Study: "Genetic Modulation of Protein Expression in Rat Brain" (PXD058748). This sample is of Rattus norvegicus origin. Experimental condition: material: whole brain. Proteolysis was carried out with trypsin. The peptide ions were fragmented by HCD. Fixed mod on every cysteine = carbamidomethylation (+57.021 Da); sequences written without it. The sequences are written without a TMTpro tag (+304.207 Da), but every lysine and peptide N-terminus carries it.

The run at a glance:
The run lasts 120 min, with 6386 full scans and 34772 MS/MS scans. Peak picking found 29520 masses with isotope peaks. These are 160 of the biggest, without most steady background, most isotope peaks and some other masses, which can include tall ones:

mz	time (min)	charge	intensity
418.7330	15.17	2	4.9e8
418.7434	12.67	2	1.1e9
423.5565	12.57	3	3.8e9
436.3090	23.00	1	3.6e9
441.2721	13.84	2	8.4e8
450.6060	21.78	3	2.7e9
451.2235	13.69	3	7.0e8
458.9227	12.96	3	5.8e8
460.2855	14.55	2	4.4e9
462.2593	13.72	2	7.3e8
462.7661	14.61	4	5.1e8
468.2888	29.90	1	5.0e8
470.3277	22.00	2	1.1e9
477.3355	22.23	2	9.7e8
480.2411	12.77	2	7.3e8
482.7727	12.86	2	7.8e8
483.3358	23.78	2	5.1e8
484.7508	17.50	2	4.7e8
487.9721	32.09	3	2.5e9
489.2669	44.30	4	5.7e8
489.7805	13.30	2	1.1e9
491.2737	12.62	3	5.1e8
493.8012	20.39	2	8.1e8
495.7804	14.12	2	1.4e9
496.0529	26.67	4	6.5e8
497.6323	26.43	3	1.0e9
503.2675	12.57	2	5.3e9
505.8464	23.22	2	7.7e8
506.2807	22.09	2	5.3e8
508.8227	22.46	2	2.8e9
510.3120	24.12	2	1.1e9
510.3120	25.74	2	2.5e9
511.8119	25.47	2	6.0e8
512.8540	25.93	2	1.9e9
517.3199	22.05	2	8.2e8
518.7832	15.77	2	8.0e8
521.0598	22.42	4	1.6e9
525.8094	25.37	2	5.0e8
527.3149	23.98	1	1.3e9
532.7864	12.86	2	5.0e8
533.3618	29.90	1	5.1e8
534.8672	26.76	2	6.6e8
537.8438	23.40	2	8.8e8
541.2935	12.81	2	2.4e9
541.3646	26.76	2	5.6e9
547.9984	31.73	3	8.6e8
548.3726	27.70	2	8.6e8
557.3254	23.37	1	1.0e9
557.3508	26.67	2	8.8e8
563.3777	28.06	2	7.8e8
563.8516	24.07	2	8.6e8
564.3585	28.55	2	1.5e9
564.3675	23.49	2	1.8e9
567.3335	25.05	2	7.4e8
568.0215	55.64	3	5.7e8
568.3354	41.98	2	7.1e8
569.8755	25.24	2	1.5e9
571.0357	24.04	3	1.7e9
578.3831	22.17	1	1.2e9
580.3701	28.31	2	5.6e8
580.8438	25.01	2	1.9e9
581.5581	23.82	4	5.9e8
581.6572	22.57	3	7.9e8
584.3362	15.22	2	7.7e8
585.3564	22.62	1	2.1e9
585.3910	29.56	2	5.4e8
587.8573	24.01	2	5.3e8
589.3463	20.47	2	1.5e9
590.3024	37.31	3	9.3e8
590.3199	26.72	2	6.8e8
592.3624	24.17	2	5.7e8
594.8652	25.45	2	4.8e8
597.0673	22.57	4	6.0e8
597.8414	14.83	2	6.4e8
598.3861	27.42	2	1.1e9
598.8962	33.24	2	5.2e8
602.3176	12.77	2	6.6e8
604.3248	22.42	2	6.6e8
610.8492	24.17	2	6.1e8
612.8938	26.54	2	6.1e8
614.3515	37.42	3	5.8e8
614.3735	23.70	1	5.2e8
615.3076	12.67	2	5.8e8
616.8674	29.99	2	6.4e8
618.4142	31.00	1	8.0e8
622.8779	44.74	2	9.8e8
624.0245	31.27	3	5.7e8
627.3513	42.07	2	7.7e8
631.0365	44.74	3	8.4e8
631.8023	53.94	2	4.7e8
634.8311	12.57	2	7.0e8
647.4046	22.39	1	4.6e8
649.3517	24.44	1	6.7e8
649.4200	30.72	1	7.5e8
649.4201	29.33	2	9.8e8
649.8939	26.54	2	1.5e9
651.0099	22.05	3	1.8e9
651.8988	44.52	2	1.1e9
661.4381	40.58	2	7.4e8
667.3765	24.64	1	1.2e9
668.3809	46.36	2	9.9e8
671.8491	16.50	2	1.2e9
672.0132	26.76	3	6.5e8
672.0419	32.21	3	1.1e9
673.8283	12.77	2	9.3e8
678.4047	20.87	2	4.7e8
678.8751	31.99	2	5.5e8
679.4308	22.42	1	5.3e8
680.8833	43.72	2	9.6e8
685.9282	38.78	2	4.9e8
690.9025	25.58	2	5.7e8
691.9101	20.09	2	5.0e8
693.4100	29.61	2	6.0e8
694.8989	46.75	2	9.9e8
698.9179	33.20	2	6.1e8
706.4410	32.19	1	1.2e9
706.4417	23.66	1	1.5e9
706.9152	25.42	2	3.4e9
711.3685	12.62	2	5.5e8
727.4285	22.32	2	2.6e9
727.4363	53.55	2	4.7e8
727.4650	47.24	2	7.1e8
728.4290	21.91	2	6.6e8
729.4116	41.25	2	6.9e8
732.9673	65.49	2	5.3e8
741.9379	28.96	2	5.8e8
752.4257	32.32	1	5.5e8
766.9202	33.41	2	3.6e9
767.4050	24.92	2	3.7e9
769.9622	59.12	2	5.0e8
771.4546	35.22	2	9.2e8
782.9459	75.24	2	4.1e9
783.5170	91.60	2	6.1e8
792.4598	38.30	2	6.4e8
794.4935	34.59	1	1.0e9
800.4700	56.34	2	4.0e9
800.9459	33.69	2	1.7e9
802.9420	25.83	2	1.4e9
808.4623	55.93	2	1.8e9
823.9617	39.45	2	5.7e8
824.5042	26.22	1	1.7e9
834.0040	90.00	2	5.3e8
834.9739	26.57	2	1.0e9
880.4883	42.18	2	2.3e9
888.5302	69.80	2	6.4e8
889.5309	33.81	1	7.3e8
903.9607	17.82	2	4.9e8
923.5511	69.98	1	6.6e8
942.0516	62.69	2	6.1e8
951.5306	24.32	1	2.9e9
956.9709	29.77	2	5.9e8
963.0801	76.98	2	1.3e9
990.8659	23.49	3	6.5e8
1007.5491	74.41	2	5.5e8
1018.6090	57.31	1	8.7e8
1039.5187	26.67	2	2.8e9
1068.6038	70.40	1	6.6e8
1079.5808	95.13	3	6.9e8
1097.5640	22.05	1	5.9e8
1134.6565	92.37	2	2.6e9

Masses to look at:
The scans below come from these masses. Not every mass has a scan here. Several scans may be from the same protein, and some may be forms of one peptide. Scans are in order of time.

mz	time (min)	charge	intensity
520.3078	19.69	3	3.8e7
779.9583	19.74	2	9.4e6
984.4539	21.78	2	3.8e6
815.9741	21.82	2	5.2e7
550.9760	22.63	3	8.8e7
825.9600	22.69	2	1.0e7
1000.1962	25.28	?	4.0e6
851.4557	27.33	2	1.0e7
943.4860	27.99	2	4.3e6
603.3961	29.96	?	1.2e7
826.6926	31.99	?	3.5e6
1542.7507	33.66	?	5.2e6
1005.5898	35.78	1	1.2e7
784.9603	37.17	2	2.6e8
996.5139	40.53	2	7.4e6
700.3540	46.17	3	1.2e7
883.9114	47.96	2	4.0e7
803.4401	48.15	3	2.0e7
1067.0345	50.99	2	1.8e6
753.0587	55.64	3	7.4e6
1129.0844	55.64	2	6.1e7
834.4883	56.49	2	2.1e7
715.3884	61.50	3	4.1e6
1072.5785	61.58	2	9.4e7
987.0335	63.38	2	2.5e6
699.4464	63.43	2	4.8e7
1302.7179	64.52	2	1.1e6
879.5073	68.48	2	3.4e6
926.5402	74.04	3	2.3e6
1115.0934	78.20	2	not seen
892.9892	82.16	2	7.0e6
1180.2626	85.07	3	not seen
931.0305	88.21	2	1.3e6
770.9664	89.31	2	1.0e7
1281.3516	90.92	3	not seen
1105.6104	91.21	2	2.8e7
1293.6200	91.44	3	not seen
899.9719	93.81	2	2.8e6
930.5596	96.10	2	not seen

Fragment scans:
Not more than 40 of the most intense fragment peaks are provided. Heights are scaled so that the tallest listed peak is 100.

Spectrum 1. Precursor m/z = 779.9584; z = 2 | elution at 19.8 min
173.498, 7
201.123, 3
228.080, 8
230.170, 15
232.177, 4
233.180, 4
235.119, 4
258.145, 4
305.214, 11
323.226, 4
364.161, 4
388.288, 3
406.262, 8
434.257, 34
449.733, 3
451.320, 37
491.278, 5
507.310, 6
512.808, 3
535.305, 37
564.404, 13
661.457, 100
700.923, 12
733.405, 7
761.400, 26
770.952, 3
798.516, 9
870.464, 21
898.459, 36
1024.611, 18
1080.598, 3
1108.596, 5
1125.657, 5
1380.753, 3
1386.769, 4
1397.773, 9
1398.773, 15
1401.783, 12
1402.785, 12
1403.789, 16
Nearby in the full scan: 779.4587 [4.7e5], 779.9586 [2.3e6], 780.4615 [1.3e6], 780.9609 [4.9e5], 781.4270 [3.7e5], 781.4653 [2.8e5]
Proposed peptides: {"ETPEHPLK": "99%"}
Source protein: Cell cycle and apoptosis regulator 2 (Ccar2, F1LM55)
Ions assigned:
451.320  y1
564.404  y2
661.457  y3
798.516  y4
1024.611  y6
512.808  y6 2+
1125.657  y7
434.257  b1
535.305  b2
761.400  b4
898.459  b5
449.733  b5 2+
1108.596  b7
406.262  a1
507.310  a2
733.405  a4
870.464  a5
1080.598  a7
770.952  precursor-H2O 2+
235.119  int HP
364.161  int PEH
305.214  intact tag

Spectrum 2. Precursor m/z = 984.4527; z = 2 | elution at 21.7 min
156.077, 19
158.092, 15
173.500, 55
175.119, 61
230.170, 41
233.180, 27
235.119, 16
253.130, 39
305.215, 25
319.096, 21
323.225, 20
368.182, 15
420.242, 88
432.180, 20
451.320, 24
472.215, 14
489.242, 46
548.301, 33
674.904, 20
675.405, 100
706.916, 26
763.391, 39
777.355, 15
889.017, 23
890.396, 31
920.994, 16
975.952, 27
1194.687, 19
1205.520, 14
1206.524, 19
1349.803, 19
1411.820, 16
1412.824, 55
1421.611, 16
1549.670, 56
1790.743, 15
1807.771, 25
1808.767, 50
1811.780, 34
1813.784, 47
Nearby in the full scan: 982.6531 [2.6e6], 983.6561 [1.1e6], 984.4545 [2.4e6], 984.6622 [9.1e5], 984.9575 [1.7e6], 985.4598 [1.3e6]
Proposed peptides: {"DQSQWENASENAER": "90%"}
Source protein: Activity-dependent neuroprotector homeobox protein (Adnp, Q9JKL8)
Ions assigned:
175.119  y1
489.242  y4
890.396  y8
1205.520  y10
420.242  b1
548.301  b2
763.391  b4
158.092  y1-NH3
472.215  y4-NH3
305.215  intact tag
1206.524  y10 M+1

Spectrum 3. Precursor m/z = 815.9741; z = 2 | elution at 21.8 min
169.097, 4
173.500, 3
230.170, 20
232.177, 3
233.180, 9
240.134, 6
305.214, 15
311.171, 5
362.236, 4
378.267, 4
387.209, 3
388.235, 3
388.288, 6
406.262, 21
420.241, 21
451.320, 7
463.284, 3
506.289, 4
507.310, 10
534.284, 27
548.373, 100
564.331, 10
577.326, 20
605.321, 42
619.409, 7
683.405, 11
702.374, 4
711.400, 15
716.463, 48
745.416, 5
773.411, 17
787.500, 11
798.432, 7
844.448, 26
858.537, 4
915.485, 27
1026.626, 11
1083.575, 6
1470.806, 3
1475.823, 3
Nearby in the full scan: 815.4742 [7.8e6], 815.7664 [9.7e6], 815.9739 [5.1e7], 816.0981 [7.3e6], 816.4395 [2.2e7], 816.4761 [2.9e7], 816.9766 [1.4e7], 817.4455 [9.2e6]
Proposed peptides: {"DNAPAAAPAPK": "99%"}
Source protein: FAD-linked sulfhydryl oxidase ALR (Gfer, Q63042)
Ions assigned:
451.320  y1
548.373  y2
619.409  y3
716.463  y4
787.500  y5
858.537  y6
1026.626  y8
420.241  b1
534.284  b2
605.321  b3
702.374  b4
773.411  b5
844.448  b6
915.485  b7
1083.575  b9
506.289  a2
577.326  a3
745.416  a5
169.097  int AP
240.134  int APA
311.171  int APAA
305.214  intact tag

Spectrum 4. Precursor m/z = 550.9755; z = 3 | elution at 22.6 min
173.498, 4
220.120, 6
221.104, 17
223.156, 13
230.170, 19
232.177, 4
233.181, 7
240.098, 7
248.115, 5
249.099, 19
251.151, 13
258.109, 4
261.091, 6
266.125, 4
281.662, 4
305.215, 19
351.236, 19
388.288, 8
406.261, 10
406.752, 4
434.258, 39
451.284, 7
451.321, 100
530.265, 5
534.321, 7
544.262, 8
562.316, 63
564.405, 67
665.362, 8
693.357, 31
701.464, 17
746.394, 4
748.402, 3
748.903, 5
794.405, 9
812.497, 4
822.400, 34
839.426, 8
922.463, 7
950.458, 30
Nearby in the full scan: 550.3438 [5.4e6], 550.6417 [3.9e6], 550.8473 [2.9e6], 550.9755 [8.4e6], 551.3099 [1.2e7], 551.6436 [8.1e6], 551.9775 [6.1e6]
Proposed peptides: {"EQMEQHLK": "99%"}
Source protein: Medium-chain acyl-CoA ligase ACSF2, mitochondrial (Acsf2, Q499N5)
Ions assigned:
451.321  y1
564.405  y2
701.464  y3
351.236  y3 2+
434.258  b1
562.316  b2
693.357  b3
822.400  b4
950.458  b5
544.262  b6 2+
812.497  y4-NH3
406.752  y4-NH3 2+
406.261  a1
534.321  a2
665.362  a3
794.405  a4
922.463  a5
223.156  int HL-CO
240.098  int EQ-H2O
251.151  int HL
258.109  int EQ
261.091  int ME
266.125  int QH
305.215  intact tag

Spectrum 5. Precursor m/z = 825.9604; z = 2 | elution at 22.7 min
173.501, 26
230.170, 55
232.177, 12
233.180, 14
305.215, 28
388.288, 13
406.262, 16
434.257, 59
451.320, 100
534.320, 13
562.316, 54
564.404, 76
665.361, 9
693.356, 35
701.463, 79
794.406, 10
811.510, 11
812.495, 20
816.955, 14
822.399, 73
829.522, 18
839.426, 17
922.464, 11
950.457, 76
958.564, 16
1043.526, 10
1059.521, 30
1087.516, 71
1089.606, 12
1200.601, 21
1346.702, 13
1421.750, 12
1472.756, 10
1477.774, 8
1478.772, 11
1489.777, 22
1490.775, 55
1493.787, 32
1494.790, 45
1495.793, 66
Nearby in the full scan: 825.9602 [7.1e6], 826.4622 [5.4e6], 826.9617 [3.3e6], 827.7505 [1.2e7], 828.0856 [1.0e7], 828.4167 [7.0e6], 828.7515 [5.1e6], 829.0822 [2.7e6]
Same neutral mass as scan 4, at another charge and at about the same time. Recurring here: scan 4's b1, b2, b3, b4, b5, y1, y2 and y3.
Proposed peptides: {"EQMEQHLK": "99%"}
Source protein: Medium-chain acyl-CoA ligase ACSF2, mitochondrial (Acsf2, Q499N5)
Ions assigned:
451.320  y1
564.404  y2
701.463  y3
829.522  y4
958.564  y5
1089.606  y6
434.257  b1
562.316  b2
693.356  b3
822.399  b4
950.457  b5
1087.516  b6
1200.601  b7
811.510  y4-H2O
812.495  y4-NH3
406.262  a1
534.320  a2
665.361  a3
794.406  a4
922.464  a5
1059.521  a6
816.955  precursor-H2O 2+
305.215  intact tag

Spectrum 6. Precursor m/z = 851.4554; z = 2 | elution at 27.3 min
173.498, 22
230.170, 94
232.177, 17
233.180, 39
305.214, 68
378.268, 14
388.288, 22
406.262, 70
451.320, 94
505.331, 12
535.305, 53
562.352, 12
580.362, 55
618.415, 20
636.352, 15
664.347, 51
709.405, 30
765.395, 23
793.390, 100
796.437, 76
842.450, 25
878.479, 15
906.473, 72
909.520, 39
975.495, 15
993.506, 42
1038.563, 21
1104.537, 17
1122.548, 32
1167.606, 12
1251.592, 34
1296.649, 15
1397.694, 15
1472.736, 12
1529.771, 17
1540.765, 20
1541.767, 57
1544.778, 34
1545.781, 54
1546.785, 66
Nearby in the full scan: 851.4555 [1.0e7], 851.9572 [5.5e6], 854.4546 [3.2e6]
Proposed peptides: {"TEEELSEEK": "99%"}
Source protein: F-actin monooxygenase (Mical3, A0A8I6A4K7)
Ions assigned:
451.320  y1
580.362  y2
709.405  y3
796.437  y4
909.520  y5
1038.563  y6
1167.606  y7
1296.649  y8
406.262  b1
535.305  b2
664.347  b3
793.390  b4
906.473  b5
993.506  b6
1122.548  b7
1251.592  b8
562.352  y2-H2O
975.495  b6-H2O
1104.537  b7-H2O
378.268  a1
636.352  a3
765.395  a4
878.479  a5
842.450  precursor-H2O 2+
305.214  intact tag

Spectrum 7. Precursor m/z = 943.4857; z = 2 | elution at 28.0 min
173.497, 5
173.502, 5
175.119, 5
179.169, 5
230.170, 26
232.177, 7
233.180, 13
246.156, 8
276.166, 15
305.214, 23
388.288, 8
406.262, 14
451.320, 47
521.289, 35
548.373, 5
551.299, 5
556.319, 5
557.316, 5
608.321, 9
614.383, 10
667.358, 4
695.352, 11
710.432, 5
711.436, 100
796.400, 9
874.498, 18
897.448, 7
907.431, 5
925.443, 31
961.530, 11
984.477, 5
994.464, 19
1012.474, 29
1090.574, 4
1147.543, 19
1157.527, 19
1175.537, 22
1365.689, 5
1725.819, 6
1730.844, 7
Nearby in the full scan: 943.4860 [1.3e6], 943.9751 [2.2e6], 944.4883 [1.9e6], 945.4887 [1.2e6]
Proposed peptides: {"TDSSTESYPYK": "99%"}
Source protein: ubiquitinyl hydrolase 1 (Usp54, A0A0G2JTN3)
Ions assigned:
451.320  y1
614.383  y2
711.436  y3
874.498  y4
961.530  y5
1090.574  y6
1365.689  y9
406.262  b1
521.289  b2
608.321  b3
695.352  b4
796.400  b5
925.443  b6
1012.474  b7
1175.537  b8
907.431  b6-H2O
994.464  b7-H2O
1157.527  b8-H2O
667.358  a4
897.448  a6
984.477  a7
1147.543  a8
305.214  intact tag

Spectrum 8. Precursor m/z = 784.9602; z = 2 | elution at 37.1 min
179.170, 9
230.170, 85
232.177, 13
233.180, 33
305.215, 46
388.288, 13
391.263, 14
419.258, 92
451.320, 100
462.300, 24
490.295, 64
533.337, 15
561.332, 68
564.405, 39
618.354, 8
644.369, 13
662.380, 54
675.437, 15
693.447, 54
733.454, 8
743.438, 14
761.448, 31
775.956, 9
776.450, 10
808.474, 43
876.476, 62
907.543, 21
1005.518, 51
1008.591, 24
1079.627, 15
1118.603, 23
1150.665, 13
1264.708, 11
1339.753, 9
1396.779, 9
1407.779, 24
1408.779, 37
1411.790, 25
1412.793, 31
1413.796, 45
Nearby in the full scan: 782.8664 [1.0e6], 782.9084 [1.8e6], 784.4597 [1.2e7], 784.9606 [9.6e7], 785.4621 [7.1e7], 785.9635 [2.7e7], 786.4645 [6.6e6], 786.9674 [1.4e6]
Proposed peptides: {"NAATVDELK": "99%"}
Source protein: SH3-containing GRB2-like protein 3-interacting protein 1 (Sgip1, P0DJJ3)
Ions assigned:
451.320  y1
564.405  y2
693.447  y3
808.474  y4
907.543  y5
1008.591  y6
1079.627  y7
1150.665  y8
419.258  b1
490.295  b2
561.332  b3
662.380  b4
761.448  b5
876.476  b6
1005.518  b7
1118.603  b8
675.437  y3-H2O
644.369  b4-H2O
743.438  b5-H2O
391.263  a1
462.300  a2
533.337  a3
733.454  a5
775.956  precursor-H2O 2+
776.450  precursor-NH3 2+
305.215  intact tag

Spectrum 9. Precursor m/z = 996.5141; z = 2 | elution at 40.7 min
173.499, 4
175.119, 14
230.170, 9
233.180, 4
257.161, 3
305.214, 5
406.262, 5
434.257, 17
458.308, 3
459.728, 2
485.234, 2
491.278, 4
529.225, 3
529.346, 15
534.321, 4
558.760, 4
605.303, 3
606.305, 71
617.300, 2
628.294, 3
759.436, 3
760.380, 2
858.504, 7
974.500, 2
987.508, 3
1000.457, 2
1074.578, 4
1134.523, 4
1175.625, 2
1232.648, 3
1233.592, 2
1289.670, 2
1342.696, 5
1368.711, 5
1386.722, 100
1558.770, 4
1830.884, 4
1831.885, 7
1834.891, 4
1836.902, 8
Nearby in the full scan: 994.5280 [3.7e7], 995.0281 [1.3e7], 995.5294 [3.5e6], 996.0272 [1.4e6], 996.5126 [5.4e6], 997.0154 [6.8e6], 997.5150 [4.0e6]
Proposed peptides: {"EGDPGGTSEVTEAALVR": "99%"}
Source protein: Tubulin gamma complex component 3 (Tubgcp3, A0A8I6GLP6)
Ions assigned:
175.119  y1
458.308  y4
529.346  y5
759.436  y7
858.504  y8
1074.578  y10
1175.625  y11
1232.648  y12
1289.670  y13
1386.722  y14
1558.770  y16
434.257  b1
491.278  b2
606.305  b3
760.380  b5
1134.523  b9
1233.592  b10
257.161  y2-NH3
1368.711  y14-H2O
406.262  a1
987.508  precursor-H2O 2+
529.225  int PGGTSE
305.214  intact tag

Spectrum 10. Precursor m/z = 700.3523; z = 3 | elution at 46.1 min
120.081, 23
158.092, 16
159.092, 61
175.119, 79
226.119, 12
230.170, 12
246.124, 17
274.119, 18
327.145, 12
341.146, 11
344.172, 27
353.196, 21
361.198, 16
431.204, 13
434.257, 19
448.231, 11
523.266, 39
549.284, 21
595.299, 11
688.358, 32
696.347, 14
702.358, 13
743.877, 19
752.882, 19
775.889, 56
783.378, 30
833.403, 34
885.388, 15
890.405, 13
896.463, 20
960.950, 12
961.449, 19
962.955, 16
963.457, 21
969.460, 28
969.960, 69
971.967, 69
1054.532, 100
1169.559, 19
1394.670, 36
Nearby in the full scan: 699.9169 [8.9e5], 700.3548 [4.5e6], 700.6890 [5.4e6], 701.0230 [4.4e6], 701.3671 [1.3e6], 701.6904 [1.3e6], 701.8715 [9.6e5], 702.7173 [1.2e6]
Proposed peptides: {"EDRPQDGTLSTFSWR": "99%"}
Source protein: Chondroitin sulfate proteoglycan 4 (Cspg4, Q00657)
Ions assigned:
175.119  y1
361.198  y2
448.231  y3
595.299  y4
696.347  y5
783.378  y6
896.463  y7
1054.532  y9
1169.559  y10
1394.670  y12
775.889  y13 2+
833.403  y14 2+
434.257  b1
549.284  b2
353.196  b3 2+
523.266  b6 2+
702.358  b10 2+
752.882  b11 2+
158.092  y1-NH3
344.172  y2-NH3
431.204  y3-NH3
688.358  b3-NH3
743.877  b11-H2O 2+
226.119  int PQ
246.124  int SW-CO
274.119  int SW
341.146  int PQD
120.081  Imm-F
159.092  Imm-W

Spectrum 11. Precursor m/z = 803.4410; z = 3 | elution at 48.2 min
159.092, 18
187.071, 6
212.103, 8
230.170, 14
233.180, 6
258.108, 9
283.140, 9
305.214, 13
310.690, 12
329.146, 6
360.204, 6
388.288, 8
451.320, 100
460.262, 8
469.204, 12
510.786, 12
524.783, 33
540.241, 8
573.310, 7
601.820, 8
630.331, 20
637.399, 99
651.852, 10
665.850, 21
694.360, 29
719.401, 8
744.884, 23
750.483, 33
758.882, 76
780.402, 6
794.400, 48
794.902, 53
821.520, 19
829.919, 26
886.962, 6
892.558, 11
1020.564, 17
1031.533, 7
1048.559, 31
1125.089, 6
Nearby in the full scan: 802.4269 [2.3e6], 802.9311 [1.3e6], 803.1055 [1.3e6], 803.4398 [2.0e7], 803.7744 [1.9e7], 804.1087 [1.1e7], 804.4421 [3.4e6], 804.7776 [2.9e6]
Proposed peptides: {"REEVTEPGGAGEAALWK": "99%"}
Source protein: Tudor and KH domain-containing protein (Tdrkh, A6K2Q7)
Ions assigned:
451.320  y1
637.399  y2
750.483  y3
821.520  y4
892.558  y5
719.401  b3
360.204  b3 2+
460.262  b5 2+
1048.559  b6
524.783  b6 2+
573.310  b7 2+
601.820  b8 2+
630.331  b9 2+
665.850  b10 2+
694.360  b11 2+
758.882  b12 2+
794.400  b13 2+
829.919  b14 2+
310.690  y2-NH3 2+
1031.533  b6-NH3
1020.564  a6
187.071  int GE
212.103  int PGG
258.108  int AGE
283.140  int PGGA
329.146  int AGEA
469.204  int PGGAGE
159.092  Imm-W
305.214  intact tag
794.902  b13 2+ M+1

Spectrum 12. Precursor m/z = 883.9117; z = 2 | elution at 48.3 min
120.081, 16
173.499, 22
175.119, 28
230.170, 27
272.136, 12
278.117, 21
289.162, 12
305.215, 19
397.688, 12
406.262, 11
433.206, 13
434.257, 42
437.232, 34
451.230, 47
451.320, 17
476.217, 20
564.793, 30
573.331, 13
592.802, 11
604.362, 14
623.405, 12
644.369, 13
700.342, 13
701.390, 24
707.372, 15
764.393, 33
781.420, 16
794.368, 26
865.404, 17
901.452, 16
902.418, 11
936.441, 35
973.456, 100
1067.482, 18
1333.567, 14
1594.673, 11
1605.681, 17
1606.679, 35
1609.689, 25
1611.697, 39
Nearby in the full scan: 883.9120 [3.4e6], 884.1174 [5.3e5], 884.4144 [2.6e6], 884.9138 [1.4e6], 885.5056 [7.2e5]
Proposed peptides: {"EMNDAAMFYTNR": "99%"}
Source protein: Adenylyl cyclase-associated protein 1 (Cap1, Q08163)
Ions assigned:
175.119  y1
289.162  y2
700.342  y5
902.418  y7
973.456  y8
1333.567  y11
434.257  b1
794.368  b4
865.404  b5
936.441  b6
1067.482  b7
272.136  y2-NH3
406.262  a1
120.081  Imm-F
305.215  intact tag
Apparently also in the isolation window: CIEGHINYPTCV (2+), giving y2 278.117, y4 476.217, b3 707.372, b4 764.393, b5 901.452

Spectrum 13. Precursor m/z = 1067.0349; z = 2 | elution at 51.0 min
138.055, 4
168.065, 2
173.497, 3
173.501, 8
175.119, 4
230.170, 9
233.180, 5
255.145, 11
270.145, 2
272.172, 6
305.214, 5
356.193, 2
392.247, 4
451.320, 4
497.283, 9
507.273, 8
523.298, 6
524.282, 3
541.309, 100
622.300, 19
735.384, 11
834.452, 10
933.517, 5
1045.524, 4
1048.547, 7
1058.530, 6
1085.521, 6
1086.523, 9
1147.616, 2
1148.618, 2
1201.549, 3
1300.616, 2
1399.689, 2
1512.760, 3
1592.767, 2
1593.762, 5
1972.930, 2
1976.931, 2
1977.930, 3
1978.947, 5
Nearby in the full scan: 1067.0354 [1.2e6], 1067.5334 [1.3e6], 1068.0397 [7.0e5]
Proposed peptides: {"SDDLVVDVSNEDPATPR": "99%"}
Source protein: Transducin-like enhancer protein 3 (Tle3, Q9JIT3)
Ions assigned:
175.119  y1
272.172  y2
541.309  y5
1085.521  y10
392.247  b1
507.273  b2
622.300  b3
735.384  b4
834.452  b5
933.517  b6
1048.547  b7
1147.616  b8
1592.767  b12
255.145  y2-NH3
356.193  y3-NH3
523.298  y5-H2O
524.282  y5-NH3
1058.530  precursor-NH3 2+
270.145  int PAT
305.214  intact tag
1148.618  b8 M+1

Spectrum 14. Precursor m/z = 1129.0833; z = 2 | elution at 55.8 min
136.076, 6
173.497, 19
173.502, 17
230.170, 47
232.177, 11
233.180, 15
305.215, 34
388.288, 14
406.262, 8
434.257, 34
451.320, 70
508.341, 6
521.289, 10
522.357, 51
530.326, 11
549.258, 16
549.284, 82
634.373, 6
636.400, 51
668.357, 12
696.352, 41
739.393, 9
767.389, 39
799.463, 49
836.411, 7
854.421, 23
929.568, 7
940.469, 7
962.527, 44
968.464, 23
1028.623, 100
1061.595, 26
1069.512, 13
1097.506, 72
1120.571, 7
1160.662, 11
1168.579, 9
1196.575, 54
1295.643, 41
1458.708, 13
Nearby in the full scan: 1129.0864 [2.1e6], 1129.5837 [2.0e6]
Proposed peptides: {"EDFASNEVVYYNAK": "99%"}
Source protein: Voltage-dependent calcium channel subunit alpha-2/delta-1 (Cacna2d1, P54290)
Ions assigned:
451.320  y1
522.357  y2
636.400  y3
799.463  y4
962.527  y5
1061.595  y6
1160.662  y7
434.257  b1
549.284  b2
696.352  b3
767.389  b4
854.421  b5
968.464  b6
1097.506  b7
1196.575  b8
1295.643  b9
1458.708  b10
836.411  b5-H2O
406.262  a1
521.289  a2
668.357  a3
739.393  a4
940.469  a6
1069.512  a7
1168.579  a8
1120.571  precursor-NH3 2+
136.076  Imm-Y
305.215  intact tag

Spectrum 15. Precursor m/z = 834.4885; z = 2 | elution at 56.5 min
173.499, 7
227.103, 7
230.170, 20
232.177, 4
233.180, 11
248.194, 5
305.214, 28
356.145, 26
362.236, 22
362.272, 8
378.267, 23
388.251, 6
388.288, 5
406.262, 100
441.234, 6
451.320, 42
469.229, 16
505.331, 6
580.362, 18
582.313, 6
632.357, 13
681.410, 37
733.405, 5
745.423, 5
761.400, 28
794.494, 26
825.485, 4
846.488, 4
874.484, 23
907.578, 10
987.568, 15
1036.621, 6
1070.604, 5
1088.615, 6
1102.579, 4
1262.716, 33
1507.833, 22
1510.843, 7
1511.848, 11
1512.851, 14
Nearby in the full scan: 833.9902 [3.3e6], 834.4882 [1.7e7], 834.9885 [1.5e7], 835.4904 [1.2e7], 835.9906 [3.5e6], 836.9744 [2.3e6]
Proposed peptides: {"TPEEILTEK": "99%"}
Source protein: Carboxylesterase 1C (Ces1c, P10959)
Ions assigned:
451.320  y1
580.362  y2
681.410  y3
794.494  y4
907.578  y5
1036.621  y6
1262.716  y8
406.262  b1
632.357  b3
761.400  b4
874.484  b5
987.568  b6
1088.615  b7
1070.604  b7-H2O
378.267  a1
733.405  a4
846.488  a5
825.485  precursor-H2O 2+
227.103  int PE
356.145  int PEE
469.229  int PEEI
582.313  int PEEIL
305.214  intact tag

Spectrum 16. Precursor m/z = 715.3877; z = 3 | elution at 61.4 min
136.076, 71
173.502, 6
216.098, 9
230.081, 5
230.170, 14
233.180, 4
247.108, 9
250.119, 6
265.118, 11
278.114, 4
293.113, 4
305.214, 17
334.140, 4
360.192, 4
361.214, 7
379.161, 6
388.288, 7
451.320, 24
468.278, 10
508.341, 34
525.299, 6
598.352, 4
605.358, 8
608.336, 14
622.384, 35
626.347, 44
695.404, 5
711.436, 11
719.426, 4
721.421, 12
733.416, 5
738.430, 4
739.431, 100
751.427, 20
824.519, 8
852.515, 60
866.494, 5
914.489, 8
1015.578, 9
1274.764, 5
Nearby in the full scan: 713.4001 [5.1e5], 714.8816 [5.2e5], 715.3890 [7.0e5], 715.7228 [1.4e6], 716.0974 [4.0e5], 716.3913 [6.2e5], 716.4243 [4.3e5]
Proposed peptides: {"YGTLIYTNYENGK": "99%"}
Source protein: Glutathione S-transferase P (Gstp1, P04906)
Ions assigned:
451.320  y1
508.341  y2
622.384  y3
751.427  y4
914.489  y5
468.278  b1
525.299  b2
626.347  b3
739.431  b4
852.515  b5
1015.578  b6
605.358  y3-NH3
733.416  y4-H2O
608.336  b3-H2O
721.421  b4-H2O
598.352  a3
711.436  a4
824.519  a5
216.098  int TN
247.108  int YT-H2O
250.119  int NY-CO
265.118  int YT
278.114  int NY
293.113  int YE
379.161  int YTN
136.076  Imm-Y
305.214  intact tag

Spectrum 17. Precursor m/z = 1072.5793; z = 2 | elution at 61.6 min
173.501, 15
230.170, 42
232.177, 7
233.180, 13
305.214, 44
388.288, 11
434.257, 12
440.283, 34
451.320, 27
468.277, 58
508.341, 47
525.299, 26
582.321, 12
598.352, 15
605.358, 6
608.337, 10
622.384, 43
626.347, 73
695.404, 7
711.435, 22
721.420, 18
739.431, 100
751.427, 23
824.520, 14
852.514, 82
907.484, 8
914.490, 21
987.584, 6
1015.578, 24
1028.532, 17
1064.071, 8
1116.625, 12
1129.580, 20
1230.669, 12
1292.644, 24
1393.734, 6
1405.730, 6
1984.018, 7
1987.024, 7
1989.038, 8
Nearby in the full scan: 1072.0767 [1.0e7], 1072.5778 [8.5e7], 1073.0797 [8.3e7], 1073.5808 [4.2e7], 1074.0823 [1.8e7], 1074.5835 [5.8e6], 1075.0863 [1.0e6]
Same neutral mass as scan 16, at another charge and at about the same time. The peaks in common include scan 16's b4, b5, b6, y1, y2, y3, y4 and y5.
Proposed peptides: {"YGTLIYTNYENGK": "99%"}
Source protein: Glutathione S-transferase P (Gstp1, P04906)
Ions assigned:
451.320  y1
508.341  y2
622.384  y3
751.427  y4
914.490  y5
1028.532  y6
1129.580  y7
1292.644  y8
1405.730  y9
468.277  b1
525.299  b2
626.347  b3
739.431  b4
852.514  b5
1015.578  b6
1116.625  b7
1230.669  b8
1393.734  b9
605.358  y3-NH3
608.337  b3-H2O
721.420  b4-H2O
440.283  a1
598.352  a3
711.435  a4
824.520  a5
987.584  a6
1064.071  precursor-NH3 2+
305.214  intact tag

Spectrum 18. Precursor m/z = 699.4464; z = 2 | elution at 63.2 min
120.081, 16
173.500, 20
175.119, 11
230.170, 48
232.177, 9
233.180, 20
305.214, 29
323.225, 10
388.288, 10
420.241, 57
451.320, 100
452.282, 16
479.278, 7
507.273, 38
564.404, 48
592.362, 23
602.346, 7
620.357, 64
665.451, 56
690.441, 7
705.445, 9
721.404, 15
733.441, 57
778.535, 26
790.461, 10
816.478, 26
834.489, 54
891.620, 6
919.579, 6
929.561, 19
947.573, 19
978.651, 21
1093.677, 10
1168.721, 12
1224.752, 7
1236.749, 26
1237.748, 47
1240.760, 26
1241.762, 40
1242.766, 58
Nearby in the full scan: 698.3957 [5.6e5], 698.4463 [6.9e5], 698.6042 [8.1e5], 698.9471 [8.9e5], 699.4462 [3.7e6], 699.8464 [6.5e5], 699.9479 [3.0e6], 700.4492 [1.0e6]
Proposed peptides: {"DSLLTLK": "99%"}
Source protein: Intersectin-1 (Itsn1, Q9WVE9)
Ions assigned:
451.320  y1
564.404  y2
665.451  y3
778.535  y4
891.620  y5
978.651  y6
420.241  b1
507.273  b2
620.357  b3
733.441  b4
834.489  b5
947.573  b6
602.346  b3-H2O
816.478  b5-H2O
929.561  b6-H2O
479.278  a2
592.362  a3
705.445  a4
919.579  a6
690.441  precursor-H2O 2+
305.214  intact tag

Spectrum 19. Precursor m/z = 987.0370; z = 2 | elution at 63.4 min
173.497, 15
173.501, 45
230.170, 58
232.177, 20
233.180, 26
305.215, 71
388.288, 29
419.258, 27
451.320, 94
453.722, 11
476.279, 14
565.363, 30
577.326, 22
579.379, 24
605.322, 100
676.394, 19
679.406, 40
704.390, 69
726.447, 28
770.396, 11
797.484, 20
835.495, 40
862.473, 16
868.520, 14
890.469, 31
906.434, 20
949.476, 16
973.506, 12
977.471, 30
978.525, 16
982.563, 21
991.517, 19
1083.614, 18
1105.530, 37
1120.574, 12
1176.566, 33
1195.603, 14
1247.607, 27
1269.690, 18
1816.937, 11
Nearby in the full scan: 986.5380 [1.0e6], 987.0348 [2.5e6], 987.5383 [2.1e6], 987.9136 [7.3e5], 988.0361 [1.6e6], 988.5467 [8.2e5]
Proposed peptides: {"NGEVWTFGVNNK": "99%"}
Source protein: RCR-type E3 ubiquitin transferase (Mycbp2, A0A8I6A2N3)
Ions assigned:
451.320  y1
565.363  y2
679.406  y3
835.495  y5
982.563  y6
1083.614  y7
1269.690  y8
419.258  b1
476.279  b2
605.322  b3
704.390  b4
890.469  b5
991.517  b6
1195.603  b8
973.506  b6-H2O
1120.574  b7-H2O
577.326  a3
676.394  a4
862.473  a5
978.525  precursor-NH3 2+
305.215  intact tag

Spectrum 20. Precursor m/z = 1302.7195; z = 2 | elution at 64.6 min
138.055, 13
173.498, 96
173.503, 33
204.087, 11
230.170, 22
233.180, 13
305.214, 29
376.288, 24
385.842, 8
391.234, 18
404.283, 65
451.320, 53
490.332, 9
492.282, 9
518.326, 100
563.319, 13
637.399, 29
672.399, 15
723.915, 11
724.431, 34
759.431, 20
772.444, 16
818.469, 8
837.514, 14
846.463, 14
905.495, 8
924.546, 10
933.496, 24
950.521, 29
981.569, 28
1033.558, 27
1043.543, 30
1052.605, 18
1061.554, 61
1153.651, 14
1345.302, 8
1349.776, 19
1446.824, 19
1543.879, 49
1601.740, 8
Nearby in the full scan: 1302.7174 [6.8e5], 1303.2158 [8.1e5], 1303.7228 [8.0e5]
Proposed peptides: {"VNPGSSSQPPPVTAGSLSWK": "99%"}
Source protein: LIM domain only 4 (Lmo4, A0ABK0LM80)
Ions assigned:
451.320  y1
637.399  y2
724.431  y3
837.514  y4
924.546  y5
981.569  y6
1052.605  y7
1153.651  y8
1349.776  y10
1446.824  y11
723.915  y11 2+
1543.879  y12
772.444  y12 2+
404.283  b1
518.326  b2
672.399  b4
759.431  b5
846.463  b6
933.496  b7
1061.554  b8
1043.543  b8-H2O
376.288  a1
490.332  a2
818.469  a6
905.495  a7
1033.558  a8
391.234  int PPPV
492.282  int PPPVT
563.319  int PPPVTA
305.214  intact tag

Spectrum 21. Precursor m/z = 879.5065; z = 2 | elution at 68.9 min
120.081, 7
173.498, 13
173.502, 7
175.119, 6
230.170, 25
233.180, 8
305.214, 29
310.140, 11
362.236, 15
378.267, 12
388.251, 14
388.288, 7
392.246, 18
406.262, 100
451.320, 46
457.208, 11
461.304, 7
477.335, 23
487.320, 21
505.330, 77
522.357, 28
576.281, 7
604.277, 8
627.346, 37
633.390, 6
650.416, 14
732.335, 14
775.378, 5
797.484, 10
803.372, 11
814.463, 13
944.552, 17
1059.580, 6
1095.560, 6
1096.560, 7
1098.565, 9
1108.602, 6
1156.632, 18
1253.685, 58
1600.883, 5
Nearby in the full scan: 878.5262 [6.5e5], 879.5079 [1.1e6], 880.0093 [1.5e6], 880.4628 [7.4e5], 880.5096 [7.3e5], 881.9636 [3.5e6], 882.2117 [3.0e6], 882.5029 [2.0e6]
Proposed peptides: {"TVPPDFFQAK": "99%"}
Source protein: Metabotropic glutamate receptor 2 (Grm2, P31421)
Ions assigned:
451.320  y1
522.357  y2
650.416  y3
797.484  y4
944.552  y5
1059.580  y6
1156.632  y7
1253.685  y8
627.346  y8 2+
406.262  b1
505.330  b2
814.463  b5
1108.602  b7
633.390  y3-NH3
487.320  b2-H2O
378.267  a1
477.335  a2
310.140  int PPD
457.208  int PPDF
604.277  int PPDFF
732.335  int PPDFFQ
120.081  Imm-F
305.214  intact tag

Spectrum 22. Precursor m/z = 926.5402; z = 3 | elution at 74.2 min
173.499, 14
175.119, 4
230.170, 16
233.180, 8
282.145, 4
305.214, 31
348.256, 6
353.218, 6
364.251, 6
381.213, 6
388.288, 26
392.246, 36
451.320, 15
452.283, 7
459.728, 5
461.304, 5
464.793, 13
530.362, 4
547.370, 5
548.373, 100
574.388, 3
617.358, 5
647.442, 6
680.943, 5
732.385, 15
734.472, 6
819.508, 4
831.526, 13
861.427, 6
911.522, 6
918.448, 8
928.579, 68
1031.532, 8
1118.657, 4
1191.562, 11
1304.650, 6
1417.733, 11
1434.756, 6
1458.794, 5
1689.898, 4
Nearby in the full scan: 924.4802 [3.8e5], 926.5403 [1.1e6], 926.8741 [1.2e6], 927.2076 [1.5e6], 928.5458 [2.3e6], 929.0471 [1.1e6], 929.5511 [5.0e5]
Proposed peptides: {"SPQDEGLCLLKPPSVPK": "99%"}
Source protein: F-actin monooxygenase (Mical3, A0A8I6A4K7)
Ions assigned:
451.320  y1
548.373  y2
647.442  y3
734.472  y4
831.526  y5
928.579  y6
464.793  y6 2+
680.943  y7 2+
392.246  b1
617.358  b3
732.385  b4
861.427  b5
918.448  b6
1031.532  b7
1191.562  b8
1304.650  b9
1417.733  b10
530.362  y2-H2O
364.251  a1
461.304  a2
282.145  int PPS
381.213  int PPSV
819.508  int CLLK
305.214  intact tag

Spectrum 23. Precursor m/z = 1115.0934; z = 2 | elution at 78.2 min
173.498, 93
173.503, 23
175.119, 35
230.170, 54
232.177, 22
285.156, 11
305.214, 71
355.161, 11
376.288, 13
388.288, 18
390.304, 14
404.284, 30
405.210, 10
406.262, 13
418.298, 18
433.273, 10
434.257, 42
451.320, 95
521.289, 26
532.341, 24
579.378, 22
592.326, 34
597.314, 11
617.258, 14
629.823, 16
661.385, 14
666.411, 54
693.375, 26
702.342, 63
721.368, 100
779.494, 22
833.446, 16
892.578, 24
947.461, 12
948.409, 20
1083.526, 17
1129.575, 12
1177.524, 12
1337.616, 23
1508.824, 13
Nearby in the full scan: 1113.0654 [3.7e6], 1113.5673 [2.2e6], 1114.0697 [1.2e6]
Proposed peptides: {"ESAEPEGFADILSQK": "99%"}
Source protein: Endoplasmic reticulum mannosyl-oligosaccharide 1,2-alpha-mannosidase (Man1b1, B2GUY0)
Ions assigned:
451.320  y1
579.378  y2
666.411  y3
779.494  y4
892.578  y5
1508.824  y11
434.257  b1
521.289  b2
592.326  b3
721.368  b4
947.461  b6
1337.616  b10
406.262  a1
693.375  a4
617.258  int PEGFAD
305.214  intact tag

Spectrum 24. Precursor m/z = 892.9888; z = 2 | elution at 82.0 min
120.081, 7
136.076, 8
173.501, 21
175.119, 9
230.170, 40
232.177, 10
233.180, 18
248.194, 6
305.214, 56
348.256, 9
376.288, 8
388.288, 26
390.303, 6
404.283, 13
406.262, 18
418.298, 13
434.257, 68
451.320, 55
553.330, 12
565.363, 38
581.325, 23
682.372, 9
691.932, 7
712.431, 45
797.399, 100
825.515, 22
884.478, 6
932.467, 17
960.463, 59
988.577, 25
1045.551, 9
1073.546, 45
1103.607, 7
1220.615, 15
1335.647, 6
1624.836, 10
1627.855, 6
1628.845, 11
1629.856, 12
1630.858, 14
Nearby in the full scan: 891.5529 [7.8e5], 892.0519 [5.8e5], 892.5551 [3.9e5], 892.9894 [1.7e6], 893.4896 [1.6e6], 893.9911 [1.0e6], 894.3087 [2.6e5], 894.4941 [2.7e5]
Proposed peptides: {"EFTDYLFNK": "99%"}
Source protein: SOS Ras/Rho guanine nucleotide exchange factor 2 (Sos2, A0ABK0M1M3)
Ions assigned:
451.320  y1
565.363  y2
712.431  y3
825.515  y4
988.577  y5
1103.607  y6
434.257  b1
581.325  b2
682.372  b3
797.399  b4
960.463  b5
1073.546  b6
1220.615  b7
406.262  a1
553.330  a2
932.467  a5
1045.551  a6
884.478  precursor-NH3 2+
120.081  Imm-F
136.076  Imm-Y
305.214  intact tag

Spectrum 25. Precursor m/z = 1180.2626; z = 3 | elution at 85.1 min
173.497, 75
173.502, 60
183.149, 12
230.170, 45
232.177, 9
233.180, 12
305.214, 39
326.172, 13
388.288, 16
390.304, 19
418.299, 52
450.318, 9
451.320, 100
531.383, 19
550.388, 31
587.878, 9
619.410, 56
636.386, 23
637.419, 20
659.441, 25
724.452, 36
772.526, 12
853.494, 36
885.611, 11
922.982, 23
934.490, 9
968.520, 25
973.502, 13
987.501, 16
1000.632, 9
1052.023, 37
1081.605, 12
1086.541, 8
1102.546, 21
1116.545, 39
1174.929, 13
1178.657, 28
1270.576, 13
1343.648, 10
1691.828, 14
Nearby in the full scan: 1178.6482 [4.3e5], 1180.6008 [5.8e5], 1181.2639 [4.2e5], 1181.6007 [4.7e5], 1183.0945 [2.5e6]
Proposed peptides: {"LLQIIDRDGEEEEEEEEPLDESSVK": "99%"}
Source protein: Beta-catenin-like protein 1 (Ctnnbl1, Q4V8K2)
Ions assigned:
451.320  y1
550.388  y2
637.419  y3
724.452  y4
853.494  y5
968.520  y6
1081.605  y7
1178.657  y8
418.299  b1
531.383  b2
659.441  b3
772.526  b4
885.611  b5
1000.632  b6
636.386  b8 2+
922.982  b13 2+
987.501  b14 2+
1052.023  b15 2+
1116.545  b16 2+
1343.648  b20 2+
619.410  y3-H2O
390.304  a1
326.172  int PLD
305.214  intact tag

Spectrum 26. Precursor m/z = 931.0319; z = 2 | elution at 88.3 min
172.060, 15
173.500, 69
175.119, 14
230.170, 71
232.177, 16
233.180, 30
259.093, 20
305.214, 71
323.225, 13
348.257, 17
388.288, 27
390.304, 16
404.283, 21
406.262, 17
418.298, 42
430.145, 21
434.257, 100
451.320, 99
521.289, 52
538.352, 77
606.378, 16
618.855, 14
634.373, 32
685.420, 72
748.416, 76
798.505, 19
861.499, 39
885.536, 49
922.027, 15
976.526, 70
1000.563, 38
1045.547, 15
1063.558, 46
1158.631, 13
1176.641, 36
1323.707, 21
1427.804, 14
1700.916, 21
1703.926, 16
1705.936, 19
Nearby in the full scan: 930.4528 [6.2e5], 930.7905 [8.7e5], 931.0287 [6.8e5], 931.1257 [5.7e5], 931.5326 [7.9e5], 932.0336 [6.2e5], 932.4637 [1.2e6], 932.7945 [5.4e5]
Proposed peptides: {"ESLNIDSIFSK": "99%"}
Source protein: ubiquitinyl hydrolase 1 (Usp54, A0A0G2JTN3)
Ions assigned:
451.320  y1
538.352  y2
685.420  y3
798.505  y4
885.536  y5
1000.563  y6
1427.804  y10
434.257  b1
521.289  b2
634.373  b3
748.416  b4
861.499  b5
976.526  b6
1063.558  b7
1176.641  b8
1323.707  b9
1045.547  b7-H2O
1158.631  b8-H2O
406.262  a1
606.378  a3
922.027  precursor-H2O 2+
305.214  intact tag

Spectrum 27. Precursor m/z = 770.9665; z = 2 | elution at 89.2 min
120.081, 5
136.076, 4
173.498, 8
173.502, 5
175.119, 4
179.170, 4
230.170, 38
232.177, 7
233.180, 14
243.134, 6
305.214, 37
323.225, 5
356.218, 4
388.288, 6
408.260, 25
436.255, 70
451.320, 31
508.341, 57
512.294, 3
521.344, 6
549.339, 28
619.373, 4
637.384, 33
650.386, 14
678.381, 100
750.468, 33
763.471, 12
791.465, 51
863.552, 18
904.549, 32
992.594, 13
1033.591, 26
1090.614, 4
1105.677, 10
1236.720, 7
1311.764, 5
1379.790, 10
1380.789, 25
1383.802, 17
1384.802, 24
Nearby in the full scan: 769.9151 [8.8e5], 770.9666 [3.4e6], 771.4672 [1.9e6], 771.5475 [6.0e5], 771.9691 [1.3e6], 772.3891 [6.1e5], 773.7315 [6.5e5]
Proposed peptides: {"MLEILEGK": "99%"}
Source protein: Eukaryotic translation initiation factor 4 gamma 2 (Eif4g2, A0ABZ3NNC4)
Ions assigned:
451.320  y1
508.341  y2
637.384  y3
750.468  y4
863.552  y5
992.594  y6
1105.677  y7
436.255  b1
549.339  b2
678.381  b3
791.465  b4
904.549  b5
1033.591  b6
1090.614  b7
619.373  y3-H2O
408.260  a1
521.344  a2
650.386  a3
763.471  a4
243.134  int LE
356.218  int LEI
305.214  intact tag

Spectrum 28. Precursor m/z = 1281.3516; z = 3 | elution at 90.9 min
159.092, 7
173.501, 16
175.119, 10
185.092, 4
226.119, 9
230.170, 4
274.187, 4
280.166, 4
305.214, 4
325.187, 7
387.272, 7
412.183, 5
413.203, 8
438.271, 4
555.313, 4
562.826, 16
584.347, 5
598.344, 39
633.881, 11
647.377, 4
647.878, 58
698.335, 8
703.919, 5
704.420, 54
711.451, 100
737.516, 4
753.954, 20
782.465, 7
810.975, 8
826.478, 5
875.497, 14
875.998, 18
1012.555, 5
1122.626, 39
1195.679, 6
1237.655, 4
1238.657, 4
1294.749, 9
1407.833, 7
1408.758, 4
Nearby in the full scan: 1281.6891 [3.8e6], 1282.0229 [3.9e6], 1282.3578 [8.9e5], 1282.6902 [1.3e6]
Proposed peptides: {"KEEEAVLVGGEWSPSLDGLDPQADPQVLVR": "99%"}
Source protein: Cell cycle and apoptosis regulator 2 (Ccar2, F1LM55)
Ions assigned:
175.119  y1
274.187  y2
387.272  y3
711.451  y6
826.478  y7
1122.626  y10
1237.655  y11
737.516  b1
562.826  b4 2+
1195.679  b5
598.344  b5 2+
1294.749  b6
647.878  b6 2+
1407.833  b7
704.420  b7 2+
753.954  b8 2+
782.465  b9 2+
810.975  b10 2+
875.497  b11 2+
185.092  int SP
226.119  int PQ
325.187  int PQV
412.183  int DPQA
413.203  int PSLD
438.271  int PQVL
159.092  Imm-W
305.214  intact tag
875.998  b11 2+ M+1
1238.657  y11 M+1

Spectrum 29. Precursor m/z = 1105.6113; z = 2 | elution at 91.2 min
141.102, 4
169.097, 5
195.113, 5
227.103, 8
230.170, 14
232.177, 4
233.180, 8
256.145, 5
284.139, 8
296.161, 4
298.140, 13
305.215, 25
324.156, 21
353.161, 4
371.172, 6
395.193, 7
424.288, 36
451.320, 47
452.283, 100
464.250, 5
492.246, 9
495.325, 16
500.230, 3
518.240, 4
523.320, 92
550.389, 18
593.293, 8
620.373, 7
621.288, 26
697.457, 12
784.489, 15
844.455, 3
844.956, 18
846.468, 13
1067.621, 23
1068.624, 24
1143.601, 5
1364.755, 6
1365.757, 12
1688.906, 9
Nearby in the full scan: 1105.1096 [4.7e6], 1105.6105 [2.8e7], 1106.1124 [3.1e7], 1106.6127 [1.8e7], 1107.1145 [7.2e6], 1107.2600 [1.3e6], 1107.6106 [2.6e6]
Proposed peptides: {"FAPPEPAEPWSFVK": "99%"}
Source protein: Carboxylesterase 1C (Ces1c, P10959)
Ions assigned:
451.320  y1
550.389  y2
697.457  y3
784.489  y4
1067.621  y6
1364.755  y9
844.455  y12 2+
452.283  b1
523.320  b2
620.373  b3
846.468  b5
1143.601  b8
424.288  a1
495.325  a2
141.102  int AP-CO
169.097  int AP
195.113  int PP
227.103  int PE
256.145  int PW-CO
284.139  int PW
298.140  int EPA
324.156  int PPE
353.161  int PWS-H2O
371.172  int PWS
395.193  int APPE
492.246  int PPEPA
518.240  int PWSF
621.288  int PPEPAE
305.215  intact tag
1068.624  y6 M+1

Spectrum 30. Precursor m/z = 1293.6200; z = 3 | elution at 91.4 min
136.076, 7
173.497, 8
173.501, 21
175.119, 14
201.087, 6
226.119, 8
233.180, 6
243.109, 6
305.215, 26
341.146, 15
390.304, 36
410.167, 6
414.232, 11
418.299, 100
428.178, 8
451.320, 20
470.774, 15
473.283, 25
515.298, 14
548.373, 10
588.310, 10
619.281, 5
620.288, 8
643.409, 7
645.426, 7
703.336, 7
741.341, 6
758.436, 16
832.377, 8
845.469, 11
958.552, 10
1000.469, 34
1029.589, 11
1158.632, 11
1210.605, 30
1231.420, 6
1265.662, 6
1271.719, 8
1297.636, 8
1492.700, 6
Proposed peptides: {"IPQDSIAEIYNQWEEQGM(+15.99)ESPLPAEDDNAIR": "98%"}
Source protein: Nuclear pore complex protein Nup107 (Nup107, P52590)
Ions assigned:
175.119  y1
473.283  y4
588.310  y5
703.336  y6
832.377  y7
1000.469  y9
1210.605  y11
1297.636  y12
418.299  b1
643.409  b3
758.436  b4
845.469  b5
958.552  b6
1029.589  b7
1158.632  b8
1271.719  b9
390.304  a1
201.087  int AE
226.119  int PQ
243.109  int NQ
341.146  int PQD
428.178  int PQDS
136.076  Imm-Y
305.215  intact tag

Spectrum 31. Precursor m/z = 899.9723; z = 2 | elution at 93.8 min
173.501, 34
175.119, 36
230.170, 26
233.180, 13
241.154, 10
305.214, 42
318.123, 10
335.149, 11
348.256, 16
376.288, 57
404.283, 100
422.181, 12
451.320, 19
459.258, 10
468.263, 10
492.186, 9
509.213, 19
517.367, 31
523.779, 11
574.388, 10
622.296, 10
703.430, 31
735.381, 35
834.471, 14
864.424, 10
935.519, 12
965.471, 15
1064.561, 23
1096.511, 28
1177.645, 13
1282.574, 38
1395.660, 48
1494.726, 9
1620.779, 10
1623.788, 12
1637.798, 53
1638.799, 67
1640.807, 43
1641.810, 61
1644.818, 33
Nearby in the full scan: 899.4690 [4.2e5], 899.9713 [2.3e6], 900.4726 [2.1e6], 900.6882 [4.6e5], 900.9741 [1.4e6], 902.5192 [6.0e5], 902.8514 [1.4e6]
Proposed peptides: {"VLGEMTELLSSCR": "99%"}
Source protein: RAS guanyl-releasing protein 1 (Rasgrp1, Q9R1K8)
Ions assigned:
175.119  y1
335.149  y2
422.181  y3
509.213  y4
622.296  y5
735.381  y6
864.424  y7
965.471  y8
1096.511  y9
1282.574  y11
1395.660  y12
404.283  b1
517.367  b2
574.388  b3
703.430  b4
834.471  b5
935.519  b6
1064.561  b7
1177.645  b8
318.123  y2-NH3
492.186  y4-NH3
376.288  a1
305.214  intact tag

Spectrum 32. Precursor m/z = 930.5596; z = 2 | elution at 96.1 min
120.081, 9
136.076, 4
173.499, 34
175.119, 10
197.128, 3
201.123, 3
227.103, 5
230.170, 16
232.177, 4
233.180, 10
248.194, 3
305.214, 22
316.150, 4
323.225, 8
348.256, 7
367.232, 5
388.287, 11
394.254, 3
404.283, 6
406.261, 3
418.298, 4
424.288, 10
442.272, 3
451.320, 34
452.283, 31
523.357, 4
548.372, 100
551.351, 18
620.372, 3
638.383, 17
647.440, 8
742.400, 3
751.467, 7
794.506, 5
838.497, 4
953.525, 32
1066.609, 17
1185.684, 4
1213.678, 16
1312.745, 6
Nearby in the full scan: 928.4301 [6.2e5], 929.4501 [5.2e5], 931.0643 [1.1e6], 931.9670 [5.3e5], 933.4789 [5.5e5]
Proposed peptides: {"FVSISDLFVPK": "99%"}
Source protein: Rab GDP dissociation inhibitor beta (Gdi2, P50399)
Ions assigned:
451.320  y1
548.372  y2
647.440  y3
794.506  y4
452.283  b1
551.351  b2
638.383  b3
751.467  b4
838.497  b5
953.525  b6
1066.609  b7
1213.678  b8
1312.745  b9
620.372  b3-H2O
424.288  a1
523.357  a2
1185.684  a8
197.128  int VP
201.123  int SI
316.150  int ISD
120.081  Imm-F
305.214  intact tag

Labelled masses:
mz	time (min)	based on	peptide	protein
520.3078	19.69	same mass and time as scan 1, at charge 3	ETPEHPLK	Ccar2
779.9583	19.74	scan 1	ETPEHPLK	Ccar2
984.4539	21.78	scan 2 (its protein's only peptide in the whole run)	DQSQWENASENAER	Adnp (rests on one peptide)
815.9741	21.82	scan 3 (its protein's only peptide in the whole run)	DNAPAAAPAPK	Gfer (rests on one peptide)
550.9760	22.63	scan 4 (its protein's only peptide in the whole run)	EQMEQHLK	Acsf2 (rests on one peptide)
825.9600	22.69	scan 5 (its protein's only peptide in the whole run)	EQMEQHLK	Acsf2 (rests on one peptide)
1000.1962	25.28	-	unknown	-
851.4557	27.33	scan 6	TEEELSEEK	Mical3
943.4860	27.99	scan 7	TDSSTESYPYK	Usp54
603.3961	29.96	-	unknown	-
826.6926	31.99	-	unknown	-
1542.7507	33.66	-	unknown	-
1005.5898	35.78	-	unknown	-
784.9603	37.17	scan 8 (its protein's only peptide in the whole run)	NAATVDELK	Sgip1 (rests on one peptide)
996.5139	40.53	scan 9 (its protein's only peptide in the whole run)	EGDPGGTSEVTEAALVR	Tubgcp3 (rests on one peptide)
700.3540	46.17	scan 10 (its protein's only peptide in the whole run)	EDRPQDGTLSTFSWR	Cspg4 (rests on one peptide)
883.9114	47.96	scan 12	EMNDAAMFYTNR	Cap1
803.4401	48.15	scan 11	REEVTEPGGAGEAALWK	Tdrkh
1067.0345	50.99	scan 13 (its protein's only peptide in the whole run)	SDDLVVDVSNEDPATPR	Tle3 (rests on one peptide)
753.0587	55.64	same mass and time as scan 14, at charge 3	EDFASNEVVYYNAK	Cacna2d1
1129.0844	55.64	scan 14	EDFASNEVVYYNAK	Cacna2d1
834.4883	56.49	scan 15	TPEEILTEK	Ces1c
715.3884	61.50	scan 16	YGTLIYTNYENGK	Gstp1
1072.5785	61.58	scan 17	YGTLIYTNYENGK	Gstp1
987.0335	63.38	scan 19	NGEVWTFGVNNK	Mycbp2
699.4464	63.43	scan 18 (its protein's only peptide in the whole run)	DSLLTLK	Itsn1 (rests on one peptide)
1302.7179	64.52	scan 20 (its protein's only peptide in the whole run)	VNPGSSSQPPPVTAGSLSWK	Lmo4 (rests on one peptide)
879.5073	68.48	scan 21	TVPPDFFQAK	Grm2
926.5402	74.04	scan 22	SPQDEGLCLLKPPSVPK	Mical3
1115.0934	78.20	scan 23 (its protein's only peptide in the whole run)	ESAEPEGFADILSQK	Man1b1 (rests on one peptide)
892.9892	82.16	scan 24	EFTDYLFNK	Sos2
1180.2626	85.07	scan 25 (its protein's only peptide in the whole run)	LLQIIDRDGEEEEEEEEPLDESSVK	Ctnnbl1 (rests on one peptide)
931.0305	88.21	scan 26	ESLNIDSIFSK	Usp54
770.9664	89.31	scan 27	MLEILEGK	Eif4g2
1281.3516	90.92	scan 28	KEEEAVLVGGEWSPSLDGLDPQADPQVLVR	Ccar2
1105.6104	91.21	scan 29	FAPPEPAEPWSFVK	Ces1c
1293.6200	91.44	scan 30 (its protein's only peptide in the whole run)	IPQDSIAEIYNQWEEQGM(+15.99)ESPLPAEDDNAIR	Nup107 (rests on one peptide)
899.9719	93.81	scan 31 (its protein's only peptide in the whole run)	VLGEMTELLSSCR	Rasgrp1 (rests on one peptide)
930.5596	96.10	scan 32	FVSISDLFVPK	Gdi2

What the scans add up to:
- Scans 1 and 28: 2 peptides of Cell cycle and apoptosis regulator 2 (Ccar2, F1LM55). These scans cover residues 337-344 and 353-382 of its 922 residues.
- Scans 6 and 22: 2 peptides of F-actin monooxygenase (Mical3, A0A8I6A4K7). These scans cover residues 1575-1591 and 2144-2152 of its 2200 residues.
- Scans 7 and 26: 2 peptides of ubiquitinyl hydrolase 1 (Usp54, A0A0G2JTN3). These scans cover residues 393-403 and 580-590 of its 1645 residues.
- Scans 15 and 29: 2 peptides of Carboxylesterase 1C (Ces1c, P10959). These scans cover residues 65-78 and 317-325 of its 549 residues.